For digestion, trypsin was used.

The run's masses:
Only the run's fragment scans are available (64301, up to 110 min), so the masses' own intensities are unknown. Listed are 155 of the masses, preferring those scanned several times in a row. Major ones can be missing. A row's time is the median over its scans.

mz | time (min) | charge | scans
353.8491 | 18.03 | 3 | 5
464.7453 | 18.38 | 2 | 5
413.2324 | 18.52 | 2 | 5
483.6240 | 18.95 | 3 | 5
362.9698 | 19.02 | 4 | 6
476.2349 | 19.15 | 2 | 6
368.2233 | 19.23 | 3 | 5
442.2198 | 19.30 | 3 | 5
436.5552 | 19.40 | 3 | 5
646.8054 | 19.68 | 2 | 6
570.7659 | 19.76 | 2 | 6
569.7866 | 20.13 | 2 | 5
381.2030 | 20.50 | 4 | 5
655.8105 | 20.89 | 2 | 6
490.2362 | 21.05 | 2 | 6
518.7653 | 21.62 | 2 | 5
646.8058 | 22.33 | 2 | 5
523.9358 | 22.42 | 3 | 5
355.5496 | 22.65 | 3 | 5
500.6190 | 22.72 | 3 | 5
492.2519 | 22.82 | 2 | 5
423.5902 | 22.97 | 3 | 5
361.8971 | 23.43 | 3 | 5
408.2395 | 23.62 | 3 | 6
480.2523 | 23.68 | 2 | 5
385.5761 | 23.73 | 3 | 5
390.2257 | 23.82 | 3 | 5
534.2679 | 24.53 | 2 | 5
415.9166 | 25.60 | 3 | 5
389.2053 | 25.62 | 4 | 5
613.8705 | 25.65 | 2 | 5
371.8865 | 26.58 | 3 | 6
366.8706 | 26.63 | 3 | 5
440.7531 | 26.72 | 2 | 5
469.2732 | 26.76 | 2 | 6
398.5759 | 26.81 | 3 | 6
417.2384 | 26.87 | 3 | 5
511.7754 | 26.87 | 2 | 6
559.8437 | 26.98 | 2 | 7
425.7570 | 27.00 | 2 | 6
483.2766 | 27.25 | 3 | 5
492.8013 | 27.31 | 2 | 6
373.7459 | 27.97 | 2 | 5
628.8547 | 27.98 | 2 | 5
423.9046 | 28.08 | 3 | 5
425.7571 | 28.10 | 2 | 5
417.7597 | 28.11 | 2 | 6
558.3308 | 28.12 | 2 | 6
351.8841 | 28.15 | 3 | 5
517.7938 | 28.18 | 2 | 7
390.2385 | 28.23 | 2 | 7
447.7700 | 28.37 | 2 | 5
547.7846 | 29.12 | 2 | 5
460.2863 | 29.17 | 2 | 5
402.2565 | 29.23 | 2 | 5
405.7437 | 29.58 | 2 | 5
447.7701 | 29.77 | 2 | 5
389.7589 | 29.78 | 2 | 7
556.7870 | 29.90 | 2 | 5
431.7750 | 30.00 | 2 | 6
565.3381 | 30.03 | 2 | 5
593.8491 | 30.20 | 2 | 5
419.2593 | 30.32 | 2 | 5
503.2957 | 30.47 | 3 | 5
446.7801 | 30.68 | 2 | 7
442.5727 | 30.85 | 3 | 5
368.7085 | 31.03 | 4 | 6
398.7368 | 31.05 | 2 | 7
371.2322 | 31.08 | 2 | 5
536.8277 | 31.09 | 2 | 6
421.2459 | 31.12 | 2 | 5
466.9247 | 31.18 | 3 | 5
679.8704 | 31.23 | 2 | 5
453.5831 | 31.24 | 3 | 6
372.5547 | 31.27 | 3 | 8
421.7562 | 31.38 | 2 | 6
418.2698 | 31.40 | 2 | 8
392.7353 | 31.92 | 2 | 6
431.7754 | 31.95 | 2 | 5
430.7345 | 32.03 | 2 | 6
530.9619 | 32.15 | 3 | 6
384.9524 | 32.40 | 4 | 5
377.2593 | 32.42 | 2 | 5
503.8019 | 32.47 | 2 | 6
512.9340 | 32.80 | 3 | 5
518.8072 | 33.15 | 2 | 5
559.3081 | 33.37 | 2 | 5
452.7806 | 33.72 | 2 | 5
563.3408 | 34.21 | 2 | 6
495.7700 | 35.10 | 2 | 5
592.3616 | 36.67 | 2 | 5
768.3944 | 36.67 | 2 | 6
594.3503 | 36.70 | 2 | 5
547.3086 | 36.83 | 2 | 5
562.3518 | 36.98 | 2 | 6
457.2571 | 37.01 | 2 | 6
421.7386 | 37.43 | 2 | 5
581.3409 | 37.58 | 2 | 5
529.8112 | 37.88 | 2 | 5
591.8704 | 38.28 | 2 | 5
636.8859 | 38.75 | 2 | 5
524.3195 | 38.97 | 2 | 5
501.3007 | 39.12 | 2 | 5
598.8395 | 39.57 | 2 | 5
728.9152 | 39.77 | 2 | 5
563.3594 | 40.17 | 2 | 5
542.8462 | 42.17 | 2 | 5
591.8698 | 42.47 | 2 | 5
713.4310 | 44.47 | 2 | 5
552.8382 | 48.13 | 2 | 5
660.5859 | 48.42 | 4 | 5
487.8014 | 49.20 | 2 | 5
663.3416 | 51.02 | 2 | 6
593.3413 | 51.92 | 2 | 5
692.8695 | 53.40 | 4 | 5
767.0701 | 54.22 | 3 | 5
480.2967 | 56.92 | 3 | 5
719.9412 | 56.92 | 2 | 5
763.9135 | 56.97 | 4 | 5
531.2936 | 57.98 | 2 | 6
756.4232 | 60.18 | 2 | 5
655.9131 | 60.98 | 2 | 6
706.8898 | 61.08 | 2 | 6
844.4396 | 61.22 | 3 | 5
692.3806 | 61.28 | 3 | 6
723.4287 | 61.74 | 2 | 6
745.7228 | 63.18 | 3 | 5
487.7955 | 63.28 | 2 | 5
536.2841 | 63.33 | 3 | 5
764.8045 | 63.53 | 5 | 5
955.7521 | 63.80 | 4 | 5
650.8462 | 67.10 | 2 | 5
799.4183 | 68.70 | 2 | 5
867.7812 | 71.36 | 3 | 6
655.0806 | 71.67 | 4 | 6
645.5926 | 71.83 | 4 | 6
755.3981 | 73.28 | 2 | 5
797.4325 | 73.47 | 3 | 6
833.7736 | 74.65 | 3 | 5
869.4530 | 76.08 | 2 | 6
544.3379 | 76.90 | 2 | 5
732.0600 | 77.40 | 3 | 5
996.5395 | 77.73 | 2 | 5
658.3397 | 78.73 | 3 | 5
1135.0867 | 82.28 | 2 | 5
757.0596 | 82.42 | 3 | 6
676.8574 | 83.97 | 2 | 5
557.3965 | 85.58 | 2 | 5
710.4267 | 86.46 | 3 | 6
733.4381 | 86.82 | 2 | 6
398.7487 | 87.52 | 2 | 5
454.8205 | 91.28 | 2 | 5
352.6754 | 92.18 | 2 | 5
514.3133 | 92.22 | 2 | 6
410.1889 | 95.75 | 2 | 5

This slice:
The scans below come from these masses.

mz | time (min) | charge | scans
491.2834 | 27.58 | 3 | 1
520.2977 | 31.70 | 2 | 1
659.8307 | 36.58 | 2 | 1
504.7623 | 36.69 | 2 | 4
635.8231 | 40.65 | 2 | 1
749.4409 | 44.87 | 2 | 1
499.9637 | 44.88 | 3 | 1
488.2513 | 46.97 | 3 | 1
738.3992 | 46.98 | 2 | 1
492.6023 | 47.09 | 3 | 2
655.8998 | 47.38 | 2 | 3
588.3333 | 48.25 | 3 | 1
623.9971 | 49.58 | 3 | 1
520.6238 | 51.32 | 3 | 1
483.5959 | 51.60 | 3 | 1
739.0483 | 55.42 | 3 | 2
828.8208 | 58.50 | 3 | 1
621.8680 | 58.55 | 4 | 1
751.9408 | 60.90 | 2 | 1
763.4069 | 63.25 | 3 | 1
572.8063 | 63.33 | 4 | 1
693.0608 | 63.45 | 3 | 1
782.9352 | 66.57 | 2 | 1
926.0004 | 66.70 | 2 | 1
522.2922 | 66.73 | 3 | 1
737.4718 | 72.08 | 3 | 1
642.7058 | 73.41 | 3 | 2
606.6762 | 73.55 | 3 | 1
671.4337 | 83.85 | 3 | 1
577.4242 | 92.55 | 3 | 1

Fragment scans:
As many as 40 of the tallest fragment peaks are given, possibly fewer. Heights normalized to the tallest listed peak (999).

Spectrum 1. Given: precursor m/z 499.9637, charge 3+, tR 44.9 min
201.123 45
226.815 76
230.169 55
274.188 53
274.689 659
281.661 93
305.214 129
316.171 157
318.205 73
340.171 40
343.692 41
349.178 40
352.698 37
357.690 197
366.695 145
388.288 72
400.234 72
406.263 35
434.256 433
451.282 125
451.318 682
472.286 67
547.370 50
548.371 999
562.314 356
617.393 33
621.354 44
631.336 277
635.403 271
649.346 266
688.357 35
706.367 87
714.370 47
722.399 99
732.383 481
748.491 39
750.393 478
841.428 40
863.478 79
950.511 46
Candidates, best first:
  (tmtpro)-EQSTLSPK(tmtpro), almost certain
Marked peaks:
201.123 45 int LS
226.815 76 ?
230.169 55 ?
274.188 53 ?
274.689 659 y2(2+)
281.661 93 ?
305.214 129 cleaved tag
316.171 157 ?
318.205 73 y3(2+)
340.171 40 ?
343.692 41 ?
349.178 40 ?
352.698 37 ?
357.690 197 ?
366.695 145 ?
388.288 72 ?
400.234 72 ?
406.263 35 a1
434.256 433 b1
451.282 125 ?
451.318 682 y1
472.286 67 ?
547.370 50 ?
548.371 999 y2
562.314 356 b2
617.393 33 y3-H2O
621.354 44 a3
631.336 277 b3-H2O
635.403 271 y3
649.346 266 b3
688.357 35 ?
706.367 87 ?
714.370 47 ?
722.399 99 a4
732.383 481 b4-H2O
748.491 39 y4
750.393 478 b4
841.428 40 ?
863.478 79 b5
950.511 46 b6

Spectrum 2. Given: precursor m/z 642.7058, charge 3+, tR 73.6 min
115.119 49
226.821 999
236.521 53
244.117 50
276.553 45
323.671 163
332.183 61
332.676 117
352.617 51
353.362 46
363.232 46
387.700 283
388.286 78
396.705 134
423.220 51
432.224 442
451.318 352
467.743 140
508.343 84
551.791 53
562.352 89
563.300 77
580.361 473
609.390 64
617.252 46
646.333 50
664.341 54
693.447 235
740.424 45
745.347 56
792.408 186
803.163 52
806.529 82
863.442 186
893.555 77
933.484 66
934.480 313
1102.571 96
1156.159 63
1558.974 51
Candidates, best first:
  (tmtpro)-EQ(deam)TQAAVSLLEK(tmtpro), almost certain
Marked peaks:
115.119 49 ?
226.821 999 ?
236.521 53 ?
244.117 50 ?
276.553 45 ?
323.671 163 ?
332.183 61 ?
332.676 117 ?
352.617 51 ?
353.362 46 ?
363.232 46 ?
387.700 283 ?
388.286 78 ?
396.705 134 ?
423.220 51 ?
432.224 442 ?
451.318 352 y1
467.743 140 ?
508.343 84 ?
551.791 53 ?
562.352 89 y2-H2O
563.300 77 b2
580.361 473 y2
609.390 64 ?
617.252 46 ?
646.333 50 b3-H2O
664.341 54 b3
693.447 235 y3
740.424 45 ?
745.347 56 ?
792.408 186 b4
803.163 52 ?
806.529 82 y4
863.442 186 b5
893.555 77 y5
933.484 66 ?
934.480 313 b6
1102.571 96 b8-H2O
1156.159 63 ?
1558.974 51 ?

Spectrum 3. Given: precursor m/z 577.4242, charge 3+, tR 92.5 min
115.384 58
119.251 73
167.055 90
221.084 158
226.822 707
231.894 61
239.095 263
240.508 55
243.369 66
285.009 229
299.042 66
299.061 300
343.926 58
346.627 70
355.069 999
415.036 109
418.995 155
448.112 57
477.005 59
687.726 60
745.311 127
Candidates, best first: none found

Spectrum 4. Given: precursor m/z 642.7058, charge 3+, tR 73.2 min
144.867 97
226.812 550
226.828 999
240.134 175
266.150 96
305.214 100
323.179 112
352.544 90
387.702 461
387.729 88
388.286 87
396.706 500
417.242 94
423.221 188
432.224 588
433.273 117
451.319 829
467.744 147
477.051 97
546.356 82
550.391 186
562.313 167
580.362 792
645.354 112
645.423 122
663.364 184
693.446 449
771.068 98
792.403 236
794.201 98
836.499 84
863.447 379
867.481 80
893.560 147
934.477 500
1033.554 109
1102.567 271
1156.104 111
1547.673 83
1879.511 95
The same precursor as scan 2 and at about the same time. A modification may sit on another residue here, which would move the fragments between the two sites. Recurring here: scan 2's b4, b5, b6, y1, y2, y3 and y5.
Candidates, best first:
  (tmtpro)-EQTQ(deam)AAVSLLEK(tmtpro), almost certain
Marked peaks:
144.867 97 ?
226.812 550 ?
226.828 999 ?
240.134 175 ?
266.150 96 ?
305.214 100 cleaved tag
323.179 112 ?
352.544 90 ?
387.702 461 ?
387.729 88 ?
388.286 87 ?
396.706 500 ?
417.242 94 ?
423.221 188 ?
432.224 588 ?
433.273 117 ?
451.319 829 y1
467.744 147 ?
477.051 97 ?
546.356 82 ?
550.391 186 ?
562.313 167 b2
580.362 792 y2
645.354 112 b3-H2O
645.423 122 ?
663.364 184 b3
693.446 449 y3
771.068 98 ?
792.403 236 b4
794.201 98 ?
836.499 84 ?
863.447 379 b5
867.481 80 ?
893.560 147 y5
934.477 500 b6
1033.554 109 b7
1102.567 271 b8-H2O
1156.104 111 ?
1547.673 83 ?
1879.511 95 ?

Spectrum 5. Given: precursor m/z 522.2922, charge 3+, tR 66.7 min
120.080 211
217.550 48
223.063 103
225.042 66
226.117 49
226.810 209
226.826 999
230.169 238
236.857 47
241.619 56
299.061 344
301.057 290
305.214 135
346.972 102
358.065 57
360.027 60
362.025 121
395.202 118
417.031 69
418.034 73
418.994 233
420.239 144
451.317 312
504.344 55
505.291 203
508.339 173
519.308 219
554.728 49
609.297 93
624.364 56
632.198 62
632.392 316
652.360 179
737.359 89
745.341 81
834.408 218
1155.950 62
Candidates, best first:
  (tmtpro)-DVLVPQVDGYR, almost certain
Marked peaks:
120.080 211 ?
217.550 48 ?
223.063 103 ?
225.042 66 ?
226.117 49 ?
226.810 209 ?
226.826 999 ?
230.169 238 ?
236.857 47 ?
241.619 56 ?
299.061 344 ?
301.057 290 ?
305.214 135 cleaved tag
346.972 102 ?
358.065 57 ?
360.027 60 ?
362.025 121 ?
395.202 118 y3
417.031 69 ?
418.034 73 ?
418.994 233 ?
420.239 144 b1
451.317 312 ?
504.344 55 ?
505.291 203 ?
508.339 173 ?
519.308 219 b2
554.728 49 ?
609.297 93 y5
624.364 56 ?
632.198 62 ?
632.392 316 b3
652.360 179 ?
737.359 89 y6
745.341 81 ?
834.408 218 y7
1155.950 62 ?

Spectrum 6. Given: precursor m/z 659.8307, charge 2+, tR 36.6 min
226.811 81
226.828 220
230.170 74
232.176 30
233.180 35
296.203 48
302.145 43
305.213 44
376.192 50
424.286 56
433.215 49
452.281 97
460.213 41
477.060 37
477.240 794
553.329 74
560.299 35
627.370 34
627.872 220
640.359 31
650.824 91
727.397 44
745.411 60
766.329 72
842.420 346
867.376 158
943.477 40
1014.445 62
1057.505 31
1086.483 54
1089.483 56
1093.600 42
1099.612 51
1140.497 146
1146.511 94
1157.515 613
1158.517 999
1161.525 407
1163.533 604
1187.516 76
Candidates, best first:
  (tmtpro)-FTSSDTGGSR, almost certain
Marked peaks:
226.811 81 ?
226.828 220 ?
230.170 74 ?
232.176 30 ?
233.180 35 ?
296.203 48 ?
302.145 43 y3-NH3
305.213 44 cleaved tag
376.192 50 y4
424.286 56 a1
433.215 49 ?
452.281 97 b1
460.213 41 y5-NH3
477.060 37 ?
477.240 794 y5
553.329 74 b2
560.299 35 ?
627.370 34 ?
627.872 220 ?
640.359 31 b3
650.824 91 p-H2O(2+)
727.397 44 b4
745.411 60 ?
766.329 72 y8
842.420 346 b5
867.376 158 y9
943.477 40 b6
1014.445 62 ?
1057.505 31 b8
1086.483 54 ?
1089.483 56 ?
1093.600 42 ?
1099.612 51 ?
1140.497 146 ?
1146.511 94 ?
1157.515 613 ?
1158.517 999 ?
1161.525 407 ?
1163.533 604 ?
1187.516 76 ?

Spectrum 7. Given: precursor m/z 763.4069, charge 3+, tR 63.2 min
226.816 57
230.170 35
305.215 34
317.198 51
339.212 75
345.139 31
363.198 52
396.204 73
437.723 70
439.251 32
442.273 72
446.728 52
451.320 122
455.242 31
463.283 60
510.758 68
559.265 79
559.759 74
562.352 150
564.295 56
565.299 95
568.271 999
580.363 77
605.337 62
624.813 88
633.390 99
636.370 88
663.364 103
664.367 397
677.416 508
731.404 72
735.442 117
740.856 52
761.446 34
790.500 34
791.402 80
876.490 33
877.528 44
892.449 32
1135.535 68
Candidates, best first:
  (tmtpro)-HYADTQDLYSLPEK(tmtpro), almost certain
Marked peaks:
226.816 57 ?
230.170 35 ?
305.215 34 cleaved tag
317.198 51 ?
339.212 75 y3(2+)
345.139 31 int DTQ
363.198 52 ?
396.204 73 b4(2+)
437.723 70 b5-H2O(2+)
439.251 32 ?
442.273 72 b1
446.728 52 b5(2+)
451.320 122 y1
455.242 31 ?
463.283 60 ?
510.758 68 b6(2+)
559.265 79 b7-H2O(2+)
559.759 74 b7-NH3(2+)
562.352 150 y2-H2O
564.295 56 ?
565.299 95 ?
568.271 999 b7(2+)
580.363 77 y2
605.337 62 b2
624.813 88 b8(2+)
633.390 99 ?
636.370 88 ?
663.364 103 ?
664.367 397 ?
677.416 508 y3
731.404 72 ?
735.442 117 ?
740.856 52 b10-H2O(2+)
761.446 34 ?
790.500 34 y4
791.402 80 b4
876.490 33 ?
877.528 44 y5
892.449 32 b5
1135.535 68 b7

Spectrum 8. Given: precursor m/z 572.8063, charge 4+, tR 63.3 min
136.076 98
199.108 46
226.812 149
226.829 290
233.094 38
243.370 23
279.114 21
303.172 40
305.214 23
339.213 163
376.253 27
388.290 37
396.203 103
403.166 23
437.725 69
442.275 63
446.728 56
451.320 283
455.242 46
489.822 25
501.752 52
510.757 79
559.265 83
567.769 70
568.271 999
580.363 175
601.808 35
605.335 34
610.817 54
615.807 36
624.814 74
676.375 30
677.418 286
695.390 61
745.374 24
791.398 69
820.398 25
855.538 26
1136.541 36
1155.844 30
Same neutral mass as scan 7, at another charge and at about the same time. Recurring here: scan 7's b5(2+), b6(2+), b7(2+), b8(2+), y1, y2, y3 and y3(2+).
Candidates, best first:
  (tmtpro)-HYADTQDLYSLPEK(tmtpro), almost certain
Marked peaks:
136.076 98 Imm-Y
199.108 46 ?
226.812 149 ?
226.829 290 ?
233.094 38 ?
243.370 23 ?
279.114 21 ?
303.172 40 b2(2+)
305.214 23 cleaved tag
339.213 163 y3(2+)
376.253 27 ?
388.290 37 ?
396.203 103 b4(2+)
403.166 23 ?
437.725 69 b5-H2O(2+)
442.275 63 b1
446.728 56 b5(2+)
451.320 283 y1
455.242 46 ?
489.822 25 ?
501.752 52 b6-H2O(2+)
510.757 79 b6(2+)
559.265 83 b7-H2O(2+)
567.769 70 ?
568.271 999 b7(2+)
580.363 175 y2
601.808 35 ?
605.335 34 b2
610.817 54 ?
615.807 36 b8-H2O(2+)
624.814 74 b8(2+)
676.375 30 b3
677.418 286 y3
695.390 61 ?
745.374 24 ?
791.398 69 b4
820.398 25 ?
855.538 26 ?
1136.541 36 ?
1155.844 30 ?

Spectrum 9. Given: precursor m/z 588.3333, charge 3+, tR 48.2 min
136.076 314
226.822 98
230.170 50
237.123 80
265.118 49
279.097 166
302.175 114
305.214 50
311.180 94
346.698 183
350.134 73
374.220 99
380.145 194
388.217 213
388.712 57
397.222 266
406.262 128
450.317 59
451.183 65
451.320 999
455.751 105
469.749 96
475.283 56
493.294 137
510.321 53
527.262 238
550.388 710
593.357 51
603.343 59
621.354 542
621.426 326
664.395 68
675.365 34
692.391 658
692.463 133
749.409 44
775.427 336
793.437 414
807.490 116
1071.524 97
Candidates, best first:
  (tmtpro)-TSQATYDAAVK(tmtpro), almost certain
Marked peaks:
136.076 314 Imm-Y
226.822 98 ?
230.170 50 ?
237.123 80 int TY-CO
265.118 49 int TY
279.097 166 int YD
302.175 114 ?
305.214 50 cleaved tag
311.180 94 ?
346.698 183 ?
350.134 73 int YDA
374.220 99 ?
380.145 194 int TYD
388.217 213 ?
388.712 57 ?
397.222 266 ?
406.262 128 b1
450.317 59 ?
451.183 65 int ATYD
451.320 999 y1
455.751 105 ?
469.749 96 ?
475.283 56 b2-H2O
493.294 137 b2
510.321 53 ?
527.262 238 ?
550.388 710 y2
593.357 51 a3
603.343 59 b3-H2O
621.354 542 b3
621.426 326 y3
664.395 68 a4
675.365 34 b4-NH3
692.391 658 b4
692.463 133 y4
749.409 44 ?
775.427 336 b5-H2O
793.437 414 b5
807.490 116 y5
1071.524 97 b7

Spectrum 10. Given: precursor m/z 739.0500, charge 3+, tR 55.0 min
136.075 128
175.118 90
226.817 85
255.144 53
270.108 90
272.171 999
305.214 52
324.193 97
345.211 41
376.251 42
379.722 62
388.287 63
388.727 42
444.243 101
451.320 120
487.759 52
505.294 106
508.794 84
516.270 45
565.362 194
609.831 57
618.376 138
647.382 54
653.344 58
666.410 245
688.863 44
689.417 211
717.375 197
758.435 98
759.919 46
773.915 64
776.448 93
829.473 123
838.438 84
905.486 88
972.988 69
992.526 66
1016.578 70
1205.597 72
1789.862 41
Candidates, best first:
  (tmtpro)-AELASESGSSYYTNK(tmtpro), almost certain
Marked peaks:
136.075 128 Imm-Y
175.118 90 ?
226.817 85 ?
255.144 53 ?
270.108 90 ?
272.171 999 ?
305.214 52 cleaved tag
324.193 97 ?
345.211 41 ?
376.251 42 b1
379.722 62 ?
388.287 63 ?
388.727 42 ?
444.243 101 ?
451.320 120 y1
487.759 52 ?
505.294 106 b2
508.794 84 ?
516.270 45 ?
565.362 194 y2
609.831 57 ?
618.376 138 b3
647.382 54 ?
653.344 58 ?
666.410 245 y3
688.863 44 ?
689.417 211 b4
717.375 197 ?
758.435 98 b5-H2O
759.919 46 ?
773.915 64 ?
776.448 93 b5
829.473 123 y4
838.438 84 ?
905.486 88 b6
972.988 69 ?
992.526 66 b7
1016.578 70 ?
1205.597 72 b10-H2O
1789.862 41 ?

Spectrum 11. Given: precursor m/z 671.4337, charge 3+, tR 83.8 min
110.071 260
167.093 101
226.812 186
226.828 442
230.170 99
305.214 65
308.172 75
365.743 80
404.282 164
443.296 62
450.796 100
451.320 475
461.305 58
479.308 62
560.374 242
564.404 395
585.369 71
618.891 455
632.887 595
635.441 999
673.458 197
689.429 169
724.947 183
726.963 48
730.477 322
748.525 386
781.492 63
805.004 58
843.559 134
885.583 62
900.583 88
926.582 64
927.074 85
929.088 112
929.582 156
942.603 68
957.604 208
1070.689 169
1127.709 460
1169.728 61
Candidates, best first:
  (tmtpro)-VGVIGIGGLGHIAIK(tmtpro), almost certain
Marked peaks:
110.071 260 Imm-H
167.093 101 ?
226.812 186 ?
226.828 442 ?
230.170 99 ?
305.214 65 cleaved tag
308.172 75 int LGH
365.743 80 ?
404.282 164 b1
443.296 62 y5(2+)
450.796 100 ?
451.320 475 y1
461.305 58 b2
479.308 62 ?
560.374 242 b3
564.404 395 y2
585.369 71 y9(2+)
618.891 455 ?
632.887 595 b11(2+)
635.441 999 y3
673.458 197 b4
689.429 169 b12(2+)
724.947 183 b13(2+)
726.963 48 y12(2+)
730.477 322 b5
748.525 386 y4
781.492 63 b14(2+)
805.004 58 y14(2+)
843.559 134 b6
885.583 62 y5
900.583 88 b7
926.582 64 ?
927.074 85 ?
929.088 112 ?
929.582 156 ?
942.603 68 y6
957.604 208 b8
1070.689 169 b9
1127.709 460 b10
1169.728 61 y9

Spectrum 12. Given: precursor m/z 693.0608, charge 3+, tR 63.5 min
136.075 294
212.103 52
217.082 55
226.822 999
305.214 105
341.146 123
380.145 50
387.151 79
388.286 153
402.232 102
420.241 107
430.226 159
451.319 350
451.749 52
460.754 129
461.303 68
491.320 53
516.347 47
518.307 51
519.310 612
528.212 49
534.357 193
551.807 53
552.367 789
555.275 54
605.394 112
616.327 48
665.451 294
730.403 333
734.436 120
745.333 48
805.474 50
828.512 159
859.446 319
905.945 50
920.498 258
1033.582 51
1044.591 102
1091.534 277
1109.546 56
Candidates, best first:
  TK(tmtpro)AEADISEYITK(tmtpro), almost certain
Marked peaks:
136.075 294 Imm-Y
212.103 52 ?
217.082 55 int SE
226.822 999 ?
305.214 105 cleaved tag
341.146 123 ?
380.145 50 int SEY
387.151 79 int AEAD
388.286 153 ?
402.232 102 ?
420.241 107 ?
430.226 159 ?
451.319 350 y1
451.749 52 b6-H2O(2+)
460.754 129 b6(2+)
461.303 68 ?
491.320 53 ?
516.347 47 b2-H2O
518.307 51 ?
519.310 612 ?
528.212 49 ?
534.357 193 b2
551.807 53 b8-H2O(2+)
552.367 789 y2
555.275 54 ?
605.394 112 b3
616.327 48 b9-H2O(2+)
665.451 294 y3
730.403 333 ?
734.436 120 b4
745.333 48 ?
805.474 50 b5
828.512 159 y4
859.446 319 ?
905.945 50 ?
920.498 258 b6
1033.582 51 b7
1044.591 102 y6
1091.534 277 ?
1109.546 56 ?

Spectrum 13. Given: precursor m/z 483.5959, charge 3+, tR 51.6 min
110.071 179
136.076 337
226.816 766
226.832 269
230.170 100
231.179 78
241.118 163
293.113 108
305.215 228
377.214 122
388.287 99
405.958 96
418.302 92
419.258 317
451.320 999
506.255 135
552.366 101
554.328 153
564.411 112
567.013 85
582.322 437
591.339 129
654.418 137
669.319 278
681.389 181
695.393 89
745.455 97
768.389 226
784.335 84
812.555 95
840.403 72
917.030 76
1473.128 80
Candidates, best first:
  (tmtpro)-NYVVYETTR, almost certain
Marked peaks:
110.071 179 ?
136.076 337 Imm-Y
226.816 766 ?
226.832 269 ?
230.170 100 ?
231.179 78 ?
241.118 163 ?
293.113 108 ?
305.215 228 cleaved tag
377.214 122 y3
388.287 99 ?
405.958 96 ?
418.302 92 ?
419.258 317 b1
451.320 999 ?
506.255 135 y4
552.366 101 ?
554.328 153 a2
564.411 112 ?
567.013 85 ?
582.322 437 b2
591.339 129 ?
654.418 137 ?
669.319 278 y5
681.389 181 b3
695.393 89 ?
745.455 97 ?
768.389 226 y6
784.335 84 ?
812.555 95 ?
840.403 72 ?
917.030 76 ?
1473.128 80 ?

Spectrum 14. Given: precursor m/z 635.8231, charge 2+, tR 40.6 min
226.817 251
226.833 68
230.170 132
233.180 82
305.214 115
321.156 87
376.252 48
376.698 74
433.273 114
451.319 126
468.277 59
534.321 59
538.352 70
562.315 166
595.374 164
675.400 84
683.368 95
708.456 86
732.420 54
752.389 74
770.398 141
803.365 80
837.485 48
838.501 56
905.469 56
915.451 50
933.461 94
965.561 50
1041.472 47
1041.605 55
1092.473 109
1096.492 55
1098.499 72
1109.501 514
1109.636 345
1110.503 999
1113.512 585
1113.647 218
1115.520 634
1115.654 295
Candidates, best first:
  (tmtpro)-YSQSYYR, highly likely
Marked peaks:
226.817 251 ?
226.833 68 ?
230.170 132 ?
233.180 82 ?
305.214 115 cleaved tag
321.156 87 y2-NH3
376.252 48 ?
376.698 74 ?
433.273 114 ?
451.319 126 ?
468.277 59 b1
534.321 59 ?
538.352 70 ?
562.315 166 ?
595.374 164 ?
675.400 84 ?
683.368 95 b3
708.456 86 ?
732.420 54 ?
752.389 74 b4-H2O
770.398 141 b4
803.365 80 y6
837.485 48 ?
838.501 56 ?
905.469 56 a5
915.451 50 b5-H2O
933.461 94 b5
965.561 50 ?
1041.472 47 ?
1041.605 55 ?
1092.473 109 ?
1096.492 55 ?
1098.499 72 ?
1109.501 514 ?
1109.636 345 ?
1110.503 999 ?
1113.512 585 ?
1113.647 218 ?
1115.520 634 ?
1115.654 295 ?

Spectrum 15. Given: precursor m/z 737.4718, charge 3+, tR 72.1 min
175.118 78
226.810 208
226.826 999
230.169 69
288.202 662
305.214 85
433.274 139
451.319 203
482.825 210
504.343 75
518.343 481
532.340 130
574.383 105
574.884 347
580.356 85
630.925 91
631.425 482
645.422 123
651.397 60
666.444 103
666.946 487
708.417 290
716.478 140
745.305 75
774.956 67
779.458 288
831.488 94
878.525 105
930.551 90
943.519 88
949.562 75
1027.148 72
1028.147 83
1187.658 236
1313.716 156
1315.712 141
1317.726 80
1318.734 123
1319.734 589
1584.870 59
Candidates, best first:
  (tmtpro)-K(tmtpro)QVAILAVAGAEK(tmtpro), almost certain
Marked peaks:
175.118 78 ?
226.810 208 ?
226.826 999 ?
230.169 69 ?
288.202 662 ?
305.214 85 cleaved tag
433.274 139 ?
451.319 203 y1
482.825 210 b3(2+)
504.343 75 ?
518.343 481 b4(2+)
532.340 130 ?
574.383 105 ?
574.884 347 b5(2+)
580.356 85 y2
630.925 91 ?
631.425 482 b6(2+)
645.422 123 ?
651.397 60 y3
666.444 103 ?
666.946 487 b7(2+)
708.417 290 y4
716.478 140 b8(2+)
745.305 75 ?
774.956 67 ?
779.458 288 y5
831.488 94 ?
878.525 105 y6
930.551 90 ?
943.519 88 ?
949.562 75 y7
1027.148 72 ?
1028.147 83 ?
1187.658 236 ?
1313.716 156 ?
1315.712 141 ?
1317.726 80 ?
1318.734 123 ?
1319.734 589 ?
1584.870 59 ?

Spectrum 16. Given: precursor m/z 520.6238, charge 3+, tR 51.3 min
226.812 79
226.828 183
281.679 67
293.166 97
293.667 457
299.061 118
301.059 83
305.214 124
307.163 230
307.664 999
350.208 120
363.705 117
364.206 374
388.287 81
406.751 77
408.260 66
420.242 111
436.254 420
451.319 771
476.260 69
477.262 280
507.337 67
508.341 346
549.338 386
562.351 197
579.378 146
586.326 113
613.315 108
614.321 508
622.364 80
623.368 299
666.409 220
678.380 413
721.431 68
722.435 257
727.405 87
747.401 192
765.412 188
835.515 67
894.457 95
Candidates, best first:
  (tmtpro)-MLESESQK(tmtpro), almost certain
Marked peaks:
226.812 79 ?
226.828 183 ?
281.679 67 y2-NH3(2+)
293.166 97 ?
293.667 457 ?
299.061 118 ?
301.059 83 ?
305.214 124 cleaved tag
307.163 230 ?
307.664 999 ?
350.208 120 ?
363.705 117 ?
364.206 374 ?
388.287 81 ?
406.751 77 ?
408.260 66 a1
420.242 111 ?
436.254 420 b1
451.319 771 y1
476.260 69 ?
477.262 280 ?
507.337 67 ?
508.341 346 ?
549.338 386 b2
562.351 197 y2-NH3
579.378 146 y2
586.326 113 ?
613.315 108 ?
614.321 508 ?
622.364 80 ?
623.368 299 ?
666.409 220 y3
678.380 413 b3
721.431 68 ?
722.435 257 ?
727.405 87 ?
747.401 192 b4-H2O
765.412 188 b4
835.515 67 ?
894.457 95 b5

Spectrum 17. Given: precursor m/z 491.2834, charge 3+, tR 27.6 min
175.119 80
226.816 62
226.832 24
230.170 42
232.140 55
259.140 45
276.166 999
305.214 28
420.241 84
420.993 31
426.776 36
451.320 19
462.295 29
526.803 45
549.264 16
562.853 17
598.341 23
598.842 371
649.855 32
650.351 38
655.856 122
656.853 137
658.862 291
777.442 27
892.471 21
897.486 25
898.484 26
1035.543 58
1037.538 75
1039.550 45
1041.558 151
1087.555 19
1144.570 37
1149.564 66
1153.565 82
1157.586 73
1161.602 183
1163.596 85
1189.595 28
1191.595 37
Candidates, best first:
  (tmtpro)-DK(tmtpro)AGTDTR, more likely than not
Marked peaks:
175.119 80 y1
226.816 62 ?
226.832 24 ?
230.170 42 ?
232.140 55 ?
259.140 45 y2-NH3
276.166 999 y2
305.214 28 cleaved tag
420.241 84 b1
420.993 31 ?
426.776 36 b2(2+)
451.320 19 ?
462.295 29 b3(2+)
526.803 45 y7(2+)
549.264 16 y5
562.853 17 ?
598.341 23 ?
598.842 371 b6(2+)
649.855 32 ?
650.351 38 ?
655.856 122 ?
656.853 137 ?
658.862 291 ?
777.442 27 ?
892.471 21 ?
897.486 25 ?
898.484 26 ?
1035.543 58 ?
1037.538 75 ?
1039.550 45 ?
1041.558 151 ?
1087.555 19 ?
1144.570 37 ?
1149.564 66 ?
1153.565 82 ?
1157.586 73 ?
1161.602 183 ?
1163.596 85 ?
1189.595 28 ?
1191.595 37 ?

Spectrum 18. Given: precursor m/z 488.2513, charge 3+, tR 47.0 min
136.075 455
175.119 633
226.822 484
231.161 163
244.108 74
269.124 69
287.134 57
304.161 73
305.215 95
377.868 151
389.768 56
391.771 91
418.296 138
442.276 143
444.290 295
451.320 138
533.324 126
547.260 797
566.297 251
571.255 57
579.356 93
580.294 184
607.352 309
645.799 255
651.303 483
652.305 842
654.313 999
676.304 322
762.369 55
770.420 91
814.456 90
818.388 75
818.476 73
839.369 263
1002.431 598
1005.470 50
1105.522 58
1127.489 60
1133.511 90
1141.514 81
Candidates, best first:
  (tmtpro)-RYYEGWER, almost certain
Marked peaks:
136.075 455 Imm-Y
175.119 633 y1
226.822 484 ?
231.161 163 b1(2+)
244.108 74 int GW
269.124 69 ?
287.134 57 y2-NH3
304.161 73 y2
305.215 95 cleaved tag
377.868 151 ?
389.768 56 ?
391.771 91 ?
418.296 138 ?
442.276 143 ?
444.290 295 ?
451.320 138 ?
533.324 126 ?
547.260 797 y4
566.297 251 ?
571.255 57 ?
579.356 93 ?
580.294 184 b6(2+)
607.352 309 b2-NH3
645.799 255 ?
651.303 483 ?
652.305 842 ?
654.313 999 ?
676.304 322 y5
762.369 55 ?
770.420 91 b3-NH3
814.456 90 ?
818.388 75 ?
818.476 73 ?
839.369 263 y6
1002.431 598 y7
1005.470 50 ?
1105.522 58 ?
1127.489 60 ?
1133.511 90 ?
1141.514 81 ?

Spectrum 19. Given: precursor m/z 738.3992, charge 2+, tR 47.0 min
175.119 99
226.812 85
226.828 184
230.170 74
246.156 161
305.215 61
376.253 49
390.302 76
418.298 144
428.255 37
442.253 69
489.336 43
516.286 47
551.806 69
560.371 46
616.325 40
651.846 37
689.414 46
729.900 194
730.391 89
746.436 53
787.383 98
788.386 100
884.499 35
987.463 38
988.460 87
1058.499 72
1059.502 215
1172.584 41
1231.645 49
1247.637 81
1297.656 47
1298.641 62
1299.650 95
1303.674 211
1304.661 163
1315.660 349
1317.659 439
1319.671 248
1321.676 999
Candidates, best first:
  (tmtpro)-LAAEGHFAEAR, almost certain
Marked peaks:
175.119 99 y1
226.812 85 ?
226.828 184 ?
230.170 74 ?
246.156 161 y2
305.215 61 cleaved tag
376.253 49 ?
390.302 76 a1
418.298 144 b1
428.255 37 ?
442.253 69 b6(2+)
489.336 43 b2
516.286 47 ?
551.806 69 ?
560.371 46 b3
616.325 40 ?
651.846 37 ?
689.414 46 b4
729.900 194 ?
730.391 89 ?
746.436 53 b5
787.383 98 y7
788.386 100 y7 13C
884.499 35 ?
987.463 38 y9
988.460 87 ?
1058.499 72 y10
1059.502 215 ?
1172.584 41 ?
1231.645 49 ?
1247.637 81 ?
1297.656 47 ?
1298.641 62 ?
1299.650 95 ?
1303.674 211 ?
1304.661 163 ?
1315.660 349 ?
1317.659 439 ?
1319.671 248 ?
1321.676 999 ?

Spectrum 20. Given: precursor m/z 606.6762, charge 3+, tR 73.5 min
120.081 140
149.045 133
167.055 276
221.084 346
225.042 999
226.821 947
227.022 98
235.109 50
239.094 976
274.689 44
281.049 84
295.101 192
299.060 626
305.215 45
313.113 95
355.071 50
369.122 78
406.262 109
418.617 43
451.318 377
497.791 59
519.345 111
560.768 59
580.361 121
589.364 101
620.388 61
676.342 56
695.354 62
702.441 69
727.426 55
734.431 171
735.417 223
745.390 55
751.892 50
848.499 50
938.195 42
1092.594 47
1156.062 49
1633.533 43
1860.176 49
Candidates, best first:
  (tmtpro)-TITN(deam)LQDFEK(tmtpro), highly likely
Marked peaks:
120.081 140 Imm-F
149.045 133 ?
167.055 276 ?
221.084 346 ?
225.042 999 ?
226.821 947 ?
227.022 98 ?
235.109 50 ?
239.094 976 ?
274.689 44 ?
281.049 84 ?
295.101 192 ?
299.060 626 ?
305.215 45 cleaved tag
313.113 95 ?
355.071 50 ?
369.122 78 ?
406.262 109 b1
418.617 43 ?
451.318 377 y1
497.791 59 ?
519.345 111 b2
560.768 59 ?
580.361 121 y2
589.364 101 ?
620.388 61 b3
676.342 56 ?
695.354 62 ?
702.441 69 ?
727.426 55 y3
734.431 171 ?
735.417 223 b4
745.390 55 ?
751.892 50 ?
848.499 50 b5
938.195 42 ?
1092.594 47 ?
1156.062 49 ?
1633.533 43 ?
1860.176 49 ?

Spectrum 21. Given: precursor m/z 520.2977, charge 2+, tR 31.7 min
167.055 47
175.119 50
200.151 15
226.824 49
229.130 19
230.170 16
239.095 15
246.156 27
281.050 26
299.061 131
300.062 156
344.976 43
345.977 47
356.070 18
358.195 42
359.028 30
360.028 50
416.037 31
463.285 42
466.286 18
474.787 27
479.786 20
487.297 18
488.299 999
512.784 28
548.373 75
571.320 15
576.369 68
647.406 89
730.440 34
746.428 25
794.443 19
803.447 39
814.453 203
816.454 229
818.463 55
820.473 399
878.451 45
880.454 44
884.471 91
Candidates, best first:
  (tmtpro)-GTLAM(ox)AR, more likely than not
  (tmtpro)-GTIAM(ox)AR, less likely
Marked peaks (best match):
167.055 47 ?
175.119 50 y1
200.151 15 ?
226.824 49 ?
229.130 19 y2-NH3
230.170 16 ?
239.095 15 ?
246.156 27 y2
281.050 26 ?
299.061 131 ?
300.062 156 ?
344.976 43 ?
345.977 47 ?
356.070 18 ?
358.195 42 ?
359.028 30 ?
360.028 50 ?
416.037 31 ?
463.285 42 b2
466.286 18 ?
474.787 27 ?
479.786 20 ?
487.297 18 ?
488.299 999 p-CH4SO(2+)
512.784 28 ?
548.373 75 a3
571.320 15 ?
576.369 68 b3
647.406 89 b4
730.440 34 b5-CH4SO
746.428 25 ?
794.443 19 b5
803.447 39 ?
814.453 203 ?
816.454 229 ?
818.463 55 ?
820.473 399 ?
878.451 45 ?
880.454 44 ?
884.471 91 ?

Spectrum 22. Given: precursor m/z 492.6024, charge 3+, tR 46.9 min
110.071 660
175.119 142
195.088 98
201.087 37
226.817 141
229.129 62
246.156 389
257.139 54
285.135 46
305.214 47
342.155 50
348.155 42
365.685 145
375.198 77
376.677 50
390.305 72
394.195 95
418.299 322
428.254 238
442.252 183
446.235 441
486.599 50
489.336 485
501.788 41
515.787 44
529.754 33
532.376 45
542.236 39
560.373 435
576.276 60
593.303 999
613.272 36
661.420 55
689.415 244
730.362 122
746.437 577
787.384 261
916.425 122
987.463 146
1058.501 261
Same neutral mass as scan 19, at another charge and at about the same time. Recurring here: scan 19's b4, b5, b6(2+), y1, y2, y7, y9 and y10.
Candidates, best first:
  (tmtpro)-LAAEGHFAEAR, almost certain
Marked peaks:
110.071 660 Imm-H
175.119 142 y1
195.088 98 int GH
201.087 37 int AE
226.817 141 ?
229.129 62 y2-NH3
246.156 389 y2
257.139 54 int HF-CO
285.135 46 int HF
305.214 47 cleaved tag
342.155 50 int GHF
348.155 42 int FAE
365.685 145 y6(2+)
375.198 77 y3
376.677 50 ?
390.305 72 a1
394.195 95 y7(2+)
418.299 322 b1
428.254 238 ?
442.252 183 b6(2+)
446.235 441 y4
486.599 50 p-H2O(3+)
489.336 485 b2
501.788 41 ?
515.787 44 b7(2+)
529.754 33 y10(2+)
532.376 45 a3
542.236 39 ?
560.373 435 b3
576.276 60 y5-NH3
593.303 999 y5
613.272 36 ?
661.420 55 a4
689.415 244 b4
730.362 122 y6
746.437 577 b5
787.384 261 y7
916.425 122 y8
987.463 146 y9
1058.501 261 y10

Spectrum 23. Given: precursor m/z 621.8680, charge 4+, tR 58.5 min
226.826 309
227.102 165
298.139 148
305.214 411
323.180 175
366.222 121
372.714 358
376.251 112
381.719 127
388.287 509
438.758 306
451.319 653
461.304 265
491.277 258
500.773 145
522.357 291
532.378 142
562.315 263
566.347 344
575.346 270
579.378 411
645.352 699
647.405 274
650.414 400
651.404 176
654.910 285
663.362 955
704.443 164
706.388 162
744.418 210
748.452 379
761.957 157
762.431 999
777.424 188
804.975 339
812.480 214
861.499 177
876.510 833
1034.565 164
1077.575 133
Candidates, best first:
  (tmtpro)-ADATVVTDVK(tmtpro)PEAGAK(tmtpro), almost certain
Marked peaks:
226.826 309 ?
227.102 165 int PE
298.139 148 int PEA
305.214 411 cleaved tag
323.180 175 ?
366.222 121 ?
372.714 358 ?
376.251 112 b1
381.719 127 y5-NH3(2+)
388.287 509 ?
438.758 306 y6(2+)
451.319 653 y1
461.304 265 ?
491.277 258 b2
500.773 145 ?
522.357 291 y2
532.378 142 int VK(tmtpro)
562.315 263 b3
566.347 344 ?
575.346 270 ?
579.378 411 y3
645.352 699 b4-H2O
647.405 274 int DVK(tmtpro)
650.414 400 y4
651.404 176 ?
654.910 285 y7(2+)
663.362 955 b4
704.443 164 y8(2+)
706.388 162 ?
744.418 210 b5-H2O
748.452 379 int TDVK(tmtpro)
761.957 157 y9(2+)
762.431 999 b5
777.424 188 ?
804.975 339 b10(2+)
812.480 214 y10(2+)
861.499 177 b6
876.510 833 y6
1034.565 164 ?
1077.575 133 b8

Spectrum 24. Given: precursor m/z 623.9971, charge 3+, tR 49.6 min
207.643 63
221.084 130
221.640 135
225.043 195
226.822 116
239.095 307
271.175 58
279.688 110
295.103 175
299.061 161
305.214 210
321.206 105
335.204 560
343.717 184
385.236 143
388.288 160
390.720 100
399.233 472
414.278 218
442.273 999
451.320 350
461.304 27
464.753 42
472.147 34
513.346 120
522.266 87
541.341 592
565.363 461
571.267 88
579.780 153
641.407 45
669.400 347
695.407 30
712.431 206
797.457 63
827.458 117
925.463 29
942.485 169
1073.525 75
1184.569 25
Candidates, best first:
  (tmtpro)-HVQQMDDFNK(tmtpro), almost certain
Marked peaks:
207.643 63 ?
221.084 130 ?
221.640 135 b1(2+)
225.043 195 ?
226.822 116 ?
239.095 307 ?
271.175 58 b2(2+)
279.688 110 ?
295.103 175 ?
299.061 161 ?
305.214 210 cleaved tag
321.206 105 ?
335.204 560 b3(2+)
343.717 184 ?
385.236 143 ?
388.288 160 ?
390.720 100 b4-NH3(2+)
399.233 472 b4(2+)
414.278 218 a1
442.273 999 b1
451.320 350 y1
461.304 27 ?
464.753 42 b5(2+)
472.147 34 ?
513.346 120 a2
522.266 87 b6(2+)
541.341 592 b2
565.363 461 y2
571.267 88 b7-NH3(2+)
579.780 153 b7(2+)
641.407 45 a3
669.400 347 b3
695.407 30 y3-NH3
712.431 206 y3
797.457 63 b4
827.458 117 y4
925.463 29 y5-NH3
942.485 169 y5
1073.525 75 y6
1184.569 25 ?

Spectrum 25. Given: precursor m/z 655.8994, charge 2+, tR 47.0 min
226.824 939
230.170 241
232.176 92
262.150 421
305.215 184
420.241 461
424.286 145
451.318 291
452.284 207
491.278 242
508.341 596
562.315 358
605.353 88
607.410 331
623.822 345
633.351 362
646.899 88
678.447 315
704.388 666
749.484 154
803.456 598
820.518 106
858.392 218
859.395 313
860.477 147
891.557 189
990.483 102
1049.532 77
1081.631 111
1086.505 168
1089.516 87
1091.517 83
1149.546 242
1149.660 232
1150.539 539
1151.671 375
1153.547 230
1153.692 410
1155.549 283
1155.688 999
Candidates, best first:
  (tmtpro)-DAAAAVGK(tmtpro), almost certain
Marked peaks:
226.824 939 ?
230.170 241 ?
232.176 92 ?
262.150 421 ?
305.215 184 cleaved tag
420.241 461 b1
424.286 145 ?
451.318 291 y1
452.284 207 ?
491.278 242 b2
508.341 596 y2
562.315 358 b3
605.353 88 a4
607.410 331 y3
623.822 345 ?
633.351 362 b4
646.899 88 p-H2O(2+)
678.447 315 y4
704.388 666 b5
749.484 154 y5
803.456 598 b6
820.518 106 y6
858.392 218 ?
859.395 313 ?
860.477 147 b7
891.557 189 y7
990.483 102 ?
1049.532 77 ?
1081.631 111 ?
1086.505 168 ?
1089.516 87 ?
1091.517 83 ?
1149.546 242 ?
1149.660 232 ?
1150.539 539 ?
1151.671 375 ?
1153.547 230 ?
1153.692 410 ?
1155.549 283 ?
1155.688 999 ?

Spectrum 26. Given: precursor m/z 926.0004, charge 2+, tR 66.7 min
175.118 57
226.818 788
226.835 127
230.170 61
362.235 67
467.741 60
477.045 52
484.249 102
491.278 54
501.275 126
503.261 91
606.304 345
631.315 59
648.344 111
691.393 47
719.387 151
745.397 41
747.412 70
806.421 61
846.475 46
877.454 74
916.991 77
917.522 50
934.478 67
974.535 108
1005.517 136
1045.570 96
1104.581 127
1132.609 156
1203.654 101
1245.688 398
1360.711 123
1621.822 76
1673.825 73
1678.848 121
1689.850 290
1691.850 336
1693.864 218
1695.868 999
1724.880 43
Candidates, best first:
  (tmtpro)-GEDISAGAVVFPAGTR, almost certain
Marked peaks:
175.118 57 y1
226.818 788 ?
226.835 127 ?
230.170 61 ?
362.235 67 b1
467.741 60 ?
477.045 52 ?
484.249 102 y5-NH3
491.278 54 b2
501.275 126 y5
503.261 91 ?
606.304 345 b3
631.315 59 y6-NH3
648.344 111 y6
691.393 47 a4
719.387 151 b4
745.397 41 ?
747.412 70 y7
806.421 61 b5
846.475 46 y8
877.454 74 b6
916.991 77 p-H2O(2+)
917.522 50 y9
934.478 67 b7
974.535 108 y10
1005.517 136 b8
1045.570 96 y11
1104.581 127 b9
1132.609 156 y12
1203.654 101 b10
1245.688 398 y13
1360.711 123 y14
1621.822 76 ?
1673.825 73 ?
1678.848 121 ?
1689.850 290 ?
1691.850 336 ?
1693.864 218 ?
1695.868 999 ?
1724.880 43 ?

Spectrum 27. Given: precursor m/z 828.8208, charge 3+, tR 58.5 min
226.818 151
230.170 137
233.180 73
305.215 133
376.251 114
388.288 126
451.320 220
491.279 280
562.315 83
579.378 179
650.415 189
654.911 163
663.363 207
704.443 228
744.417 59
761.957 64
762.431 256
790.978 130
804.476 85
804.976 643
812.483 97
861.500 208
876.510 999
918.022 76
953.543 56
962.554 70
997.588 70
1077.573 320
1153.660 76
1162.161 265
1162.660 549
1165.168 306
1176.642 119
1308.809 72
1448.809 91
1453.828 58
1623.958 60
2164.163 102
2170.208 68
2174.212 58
The same neutral mass as scan 23, at another charge and at about the same time. Recurring here: that scan's y1, y3, y4, y6, y7(2+), y8(2+), y9(2+) and y10(2+).
Candidates, best first:
  (tmtpro)-ADATVVTDVK(tmtpro)PEAGAK(tmtpro), almost certain
Marked peaks:
226.818 151 ?
230.170 137 ?
233.180 73 ?
305.215 133 cleaved tag
376.251 114 b1
388.288 126 ?
451.320 220 y1
491.279 280 b2
562.315 83 b3
579.378 179 y3
650.415 189 y4
654.911 163 y7(2+)
663.363 207 b4
704.443 228 y8(2+)
744.417 59 b5-H2O
761.957 64 y9(2+)
762.431 256 b5
790.978 130 ?
804.476 85 ?
804.976 643 b10(2+)
812.483 97 y10(2+)
861.500 208 b6
876.510 999 y6
918.022 76 b12(2+)
953.543 56 b13(2+)
962.554 70 b7
997.588 70 y14(2+)
1077.573 320 b8
1153.660 76 ?
1162.161 265 ?
1162.660 549 ?
1165.168 306 ?
1176.642 119 b9
1308.809 72 y7
1448.809 91 ?
1453.828 58 ?
1623.958 60 y10
2164.163 102 ?
2170.208 68 ?
2174.212 58 ?

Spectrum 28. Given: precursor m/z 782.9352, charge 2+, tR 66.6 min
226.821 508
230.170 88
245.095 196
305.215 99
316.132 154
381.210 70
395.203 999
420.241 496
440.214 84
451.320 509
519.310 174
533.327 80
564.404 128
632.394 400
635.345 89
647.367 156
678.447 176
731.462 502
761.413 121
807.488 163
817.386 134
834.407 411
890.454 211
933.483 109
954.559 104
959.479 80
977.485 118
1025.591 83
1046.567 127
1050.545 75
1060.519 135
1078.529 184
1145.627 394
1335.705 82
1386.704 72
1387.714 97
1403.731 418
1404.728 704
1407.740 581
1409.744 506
Same neutral mass as scan 5, in a different charge state and at about the same time. Recurring here: scan 5's b1, b2, b3, y3 and y7.
Candidates, best first:
  (tmtpro)-DVLVPQVDGYR, almost certain
Marked peaks:
226.821 508 ?
230.170 88 ?
245.095 196 ?
305.215 99 cleaved tag
316.132 154 ?
381.210 70 ?
395.203 999 y3
420.241 496 b1
440.214 84 int PQVD
451.320 509 ?
519.310 174 b2
533.327 80 ?
564.404 128 ?
632.394 400 b3
635.345 89 ?
647.367 156 ?
678.447 176 ?
731.462 502 b4
761.413 121 ?
807.488 163 ?
817.386 134 y7-NH3
834.407 411 y7
890.454 211 ?
933.483 109 y8
954.559 104 ?
959.479 80 ?
977.485 118 ?
1025.591 83 ?
1046.567 127 y9
1050.545 75 ?
1060.519 135 ?
1078.529 184 ?
1145.627 394 y10
1335.705 82 ?
1386.704 72 ?
1387.714 97 ?
1403.731 418 ?
1404.728 704 ?
1407.740 581 ?
1409.744 506 ?
Probable co-eluting peptide: (tmtpro)-DLNNESTPM(ox)AFENIK(tmtpro) (3+, m/z 783.07): y1 = 451.320, b2 = 533.327, y2 = 564.404, b3 = 647.367, y3 = 678.447, b4 = 761.413, y4 = 807.488, b5 = 890.454, y5 = 954.559, b6 = 977.485, y6 = 1025.591, b7 = 1078.529

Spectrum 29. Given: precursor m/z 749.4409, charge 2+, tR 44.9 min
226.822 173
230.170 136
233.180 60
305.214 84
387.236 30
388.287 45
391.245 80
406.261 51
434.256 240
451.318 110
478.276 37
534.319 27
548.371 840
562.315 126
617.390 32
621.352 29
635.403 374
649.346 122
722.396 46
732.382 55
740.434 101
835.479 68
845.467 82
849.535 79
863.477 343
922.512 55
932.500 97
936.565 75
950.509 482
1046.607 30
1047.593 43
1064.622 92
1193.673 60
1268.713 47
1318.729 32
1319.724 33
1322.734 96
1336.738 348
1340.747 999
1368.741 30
Same neutral mass as scan 1, at another charge and at about the same time. The peaks in common include scan 1's b1, b2, b3, b5, b6, y1, y2 and y3.
Candidates, best first:
  (tmtpro)-EQSTLSPK(tmtpro), almost certain
Marked peaks:
226.822 173 ?
230.170 136 ?
233.180 60 ?
305.214 84 cleaved tag
387.236 30 ?
388.287 45 ?
391.245 80 ?
406.261 51 a1
434.256 240 b1
451.318 110 y1
478.276 37 ?
534.319 27 a2
548.371 840 y2
562.315 126 b2
617.390 32 y3-H2O
621.352 29 a3
635.403 374 y3
649.346 122 b3
722.396 46 ?
732.382 55 b4-H2O
740.434 101 p-H2O(2+)
835.479 68 a5
845.467 82 b5-H2O
849.535 79 y5
863.477 343 b5
922.512 55 a6
932.500 97 b6-H2O
936.565 75 y6
950.509 482 b6
1046.607 30 y7-H2O
1047.593 43 y7-NH3
1064.622 92 y7
1193.673 60 ?
1268.713 47 ?
1318.729 32 ?
1319.724 33 ?
1322.734 96 ?
1336.738 348 ?
1340.747 999 ?
1368.741 30 ?

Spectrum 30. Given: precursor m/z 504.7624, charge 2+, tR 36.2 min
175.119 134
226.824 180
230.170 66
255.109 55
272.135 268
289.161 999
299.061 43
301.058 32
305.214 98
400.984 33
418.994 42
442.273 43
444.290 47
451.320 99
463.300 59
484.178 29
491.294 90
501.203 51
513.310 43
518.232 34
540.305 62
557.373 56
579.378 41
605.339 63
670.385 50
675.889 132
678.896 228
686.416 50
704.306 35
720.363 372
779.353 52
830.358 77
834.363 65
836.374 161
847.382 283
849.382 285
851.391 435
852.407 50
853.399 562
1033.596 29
Candidates, best first: no confident match

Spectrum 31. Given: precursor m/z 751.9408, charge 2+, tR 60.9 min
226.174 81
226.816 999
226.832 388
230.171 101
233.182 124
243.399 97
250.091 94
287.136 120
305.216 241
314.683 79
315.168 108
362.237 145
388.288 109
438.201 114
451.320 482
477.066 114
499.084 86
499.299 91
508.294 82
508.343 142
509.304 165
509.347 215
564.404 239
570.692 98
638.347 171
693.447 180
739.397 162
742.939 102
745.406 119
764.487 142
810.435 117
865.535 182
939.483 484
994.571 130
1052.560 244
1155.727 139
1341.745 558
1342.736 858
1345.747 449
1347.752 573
Candidates, best first:
  (tmtpro)-GFETAEIK(tmtpro), almost certain
Marked peaks:
226.174 81 ?
226.816 999 ?
226.832 388 ?
230.171 101 ?
233.182 124 ?
243.399 97 ?
250.091 94 ?
287.136 120 ?
305.216 241 cleaved tag
314.683 79 ?
315.168 108 ?
362.237 145 b1
388.288 109 ?
438.201 114 ?
451.320 482 y1
477.066 114 ?
499.084 86 ?
499.299 91 ?
508.294 82 ?
508.343 142 ?
509.304 165 b2
509.347 215 ?
564.404 239 y2
570.692 98 ?
638.347 171 b3
693.447 180 y3
739.397 162 b4
742.939 102 p-H2O(2+)
745.406 119 ?
764.487 142 y4
810.435 117 b5
865.535 182 y5
939.483 484 b6
994.571 130 y6
1052.560 244 b7
1155.727 139 ?
1341.745 558 ?
1342.736 858 ?
1345.747 449 ?
1347.752 573 ?

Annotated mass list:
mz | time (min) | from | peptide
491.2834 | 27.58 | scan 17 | (tmtpro)-DK(tmtpro)AGTDTR (uncertain)
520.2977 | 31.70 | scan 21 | (tmtpro)-GTLAM(ox)AR (I or L uncertain)
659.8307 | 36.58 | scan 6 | (tmtpro)-FTSSDTGGSR
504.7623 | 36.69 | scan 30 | not assigned
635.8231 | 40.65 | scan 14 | (tmtpro)-YSQSYYR
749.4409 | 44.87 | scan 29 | (tmtpro)-EQSTLSPK(tmtpro)
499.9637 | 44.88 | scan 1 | (tmtpro)-EQSTLSPK(tmtpro)
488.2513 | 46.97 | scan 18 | (tmtpro)-RYYEGWER
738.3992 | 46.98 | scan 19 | (tmtpro)-LAAEGHFAEAR
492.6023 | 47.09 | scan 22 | (tmtpro)-LAAEGHFAEAR
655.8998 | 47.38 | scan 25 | (tmtpro)-DAAAAVGK(tmtpro)
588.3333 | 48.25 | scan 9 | (tmtpro)-TSQATYDAAVK(tmtpro)
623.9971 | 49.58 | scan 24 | (tmtpro)-HVQQMDDFNK(tmtpro)
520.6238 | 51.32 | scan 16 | (tmtpro)-MLESESQK(tmtpro)
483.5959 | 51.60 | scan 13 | (tmtpro)-NYVVYETTR
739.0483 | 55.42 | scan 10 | (tmtpro)-AELASESGSSYYTNK(tmtpro)
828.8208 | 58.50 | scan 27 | (tmtpro)-ADATVVTDVK(tmtpro)PEAGAK(tmtpro)
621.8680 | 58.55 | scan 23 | (tmtpro)-ADATVVTDVK(tmtpro)PEAGAK(tmtpro)
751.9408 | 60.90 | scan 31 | (tmtpro)-GFETAEIK(tmtpro)
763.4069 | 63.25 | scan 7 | (tmtpro)-HYADTQDLYSLPEK(tmtpro)
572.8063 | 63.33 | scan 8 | (tmtpro)-HYADTQDLYSLPEK(tmtpro)
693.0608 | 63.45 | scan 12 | TK(tmtpro)AEADISEYITK(tmtpro)
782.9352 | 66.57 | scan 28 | (tmtpro)-DVLVPQVDGYR
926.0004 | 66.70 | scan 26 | (tmtpro)-GEDISAGAVVFPAGTR
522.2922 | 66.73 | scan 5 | (tmtpro)-DVLVPQVDGYR
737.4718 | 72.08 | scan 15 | (tmtpro)-K(tmtpro)QVAILAVAGAEK(tmtpro)
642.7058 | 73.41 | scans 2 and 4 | (tmtpro)-EQTQ(deam)AAVSLLEK(tmtpro)
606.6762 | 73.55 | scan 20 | (tmtpro)-TITN(deam)LQDFEK(tmtpro)
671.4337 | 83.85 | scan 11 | (tmtpro)-VGVIGIGGLGHIAIK(tmtpro)
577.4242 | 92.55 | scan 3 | not assigned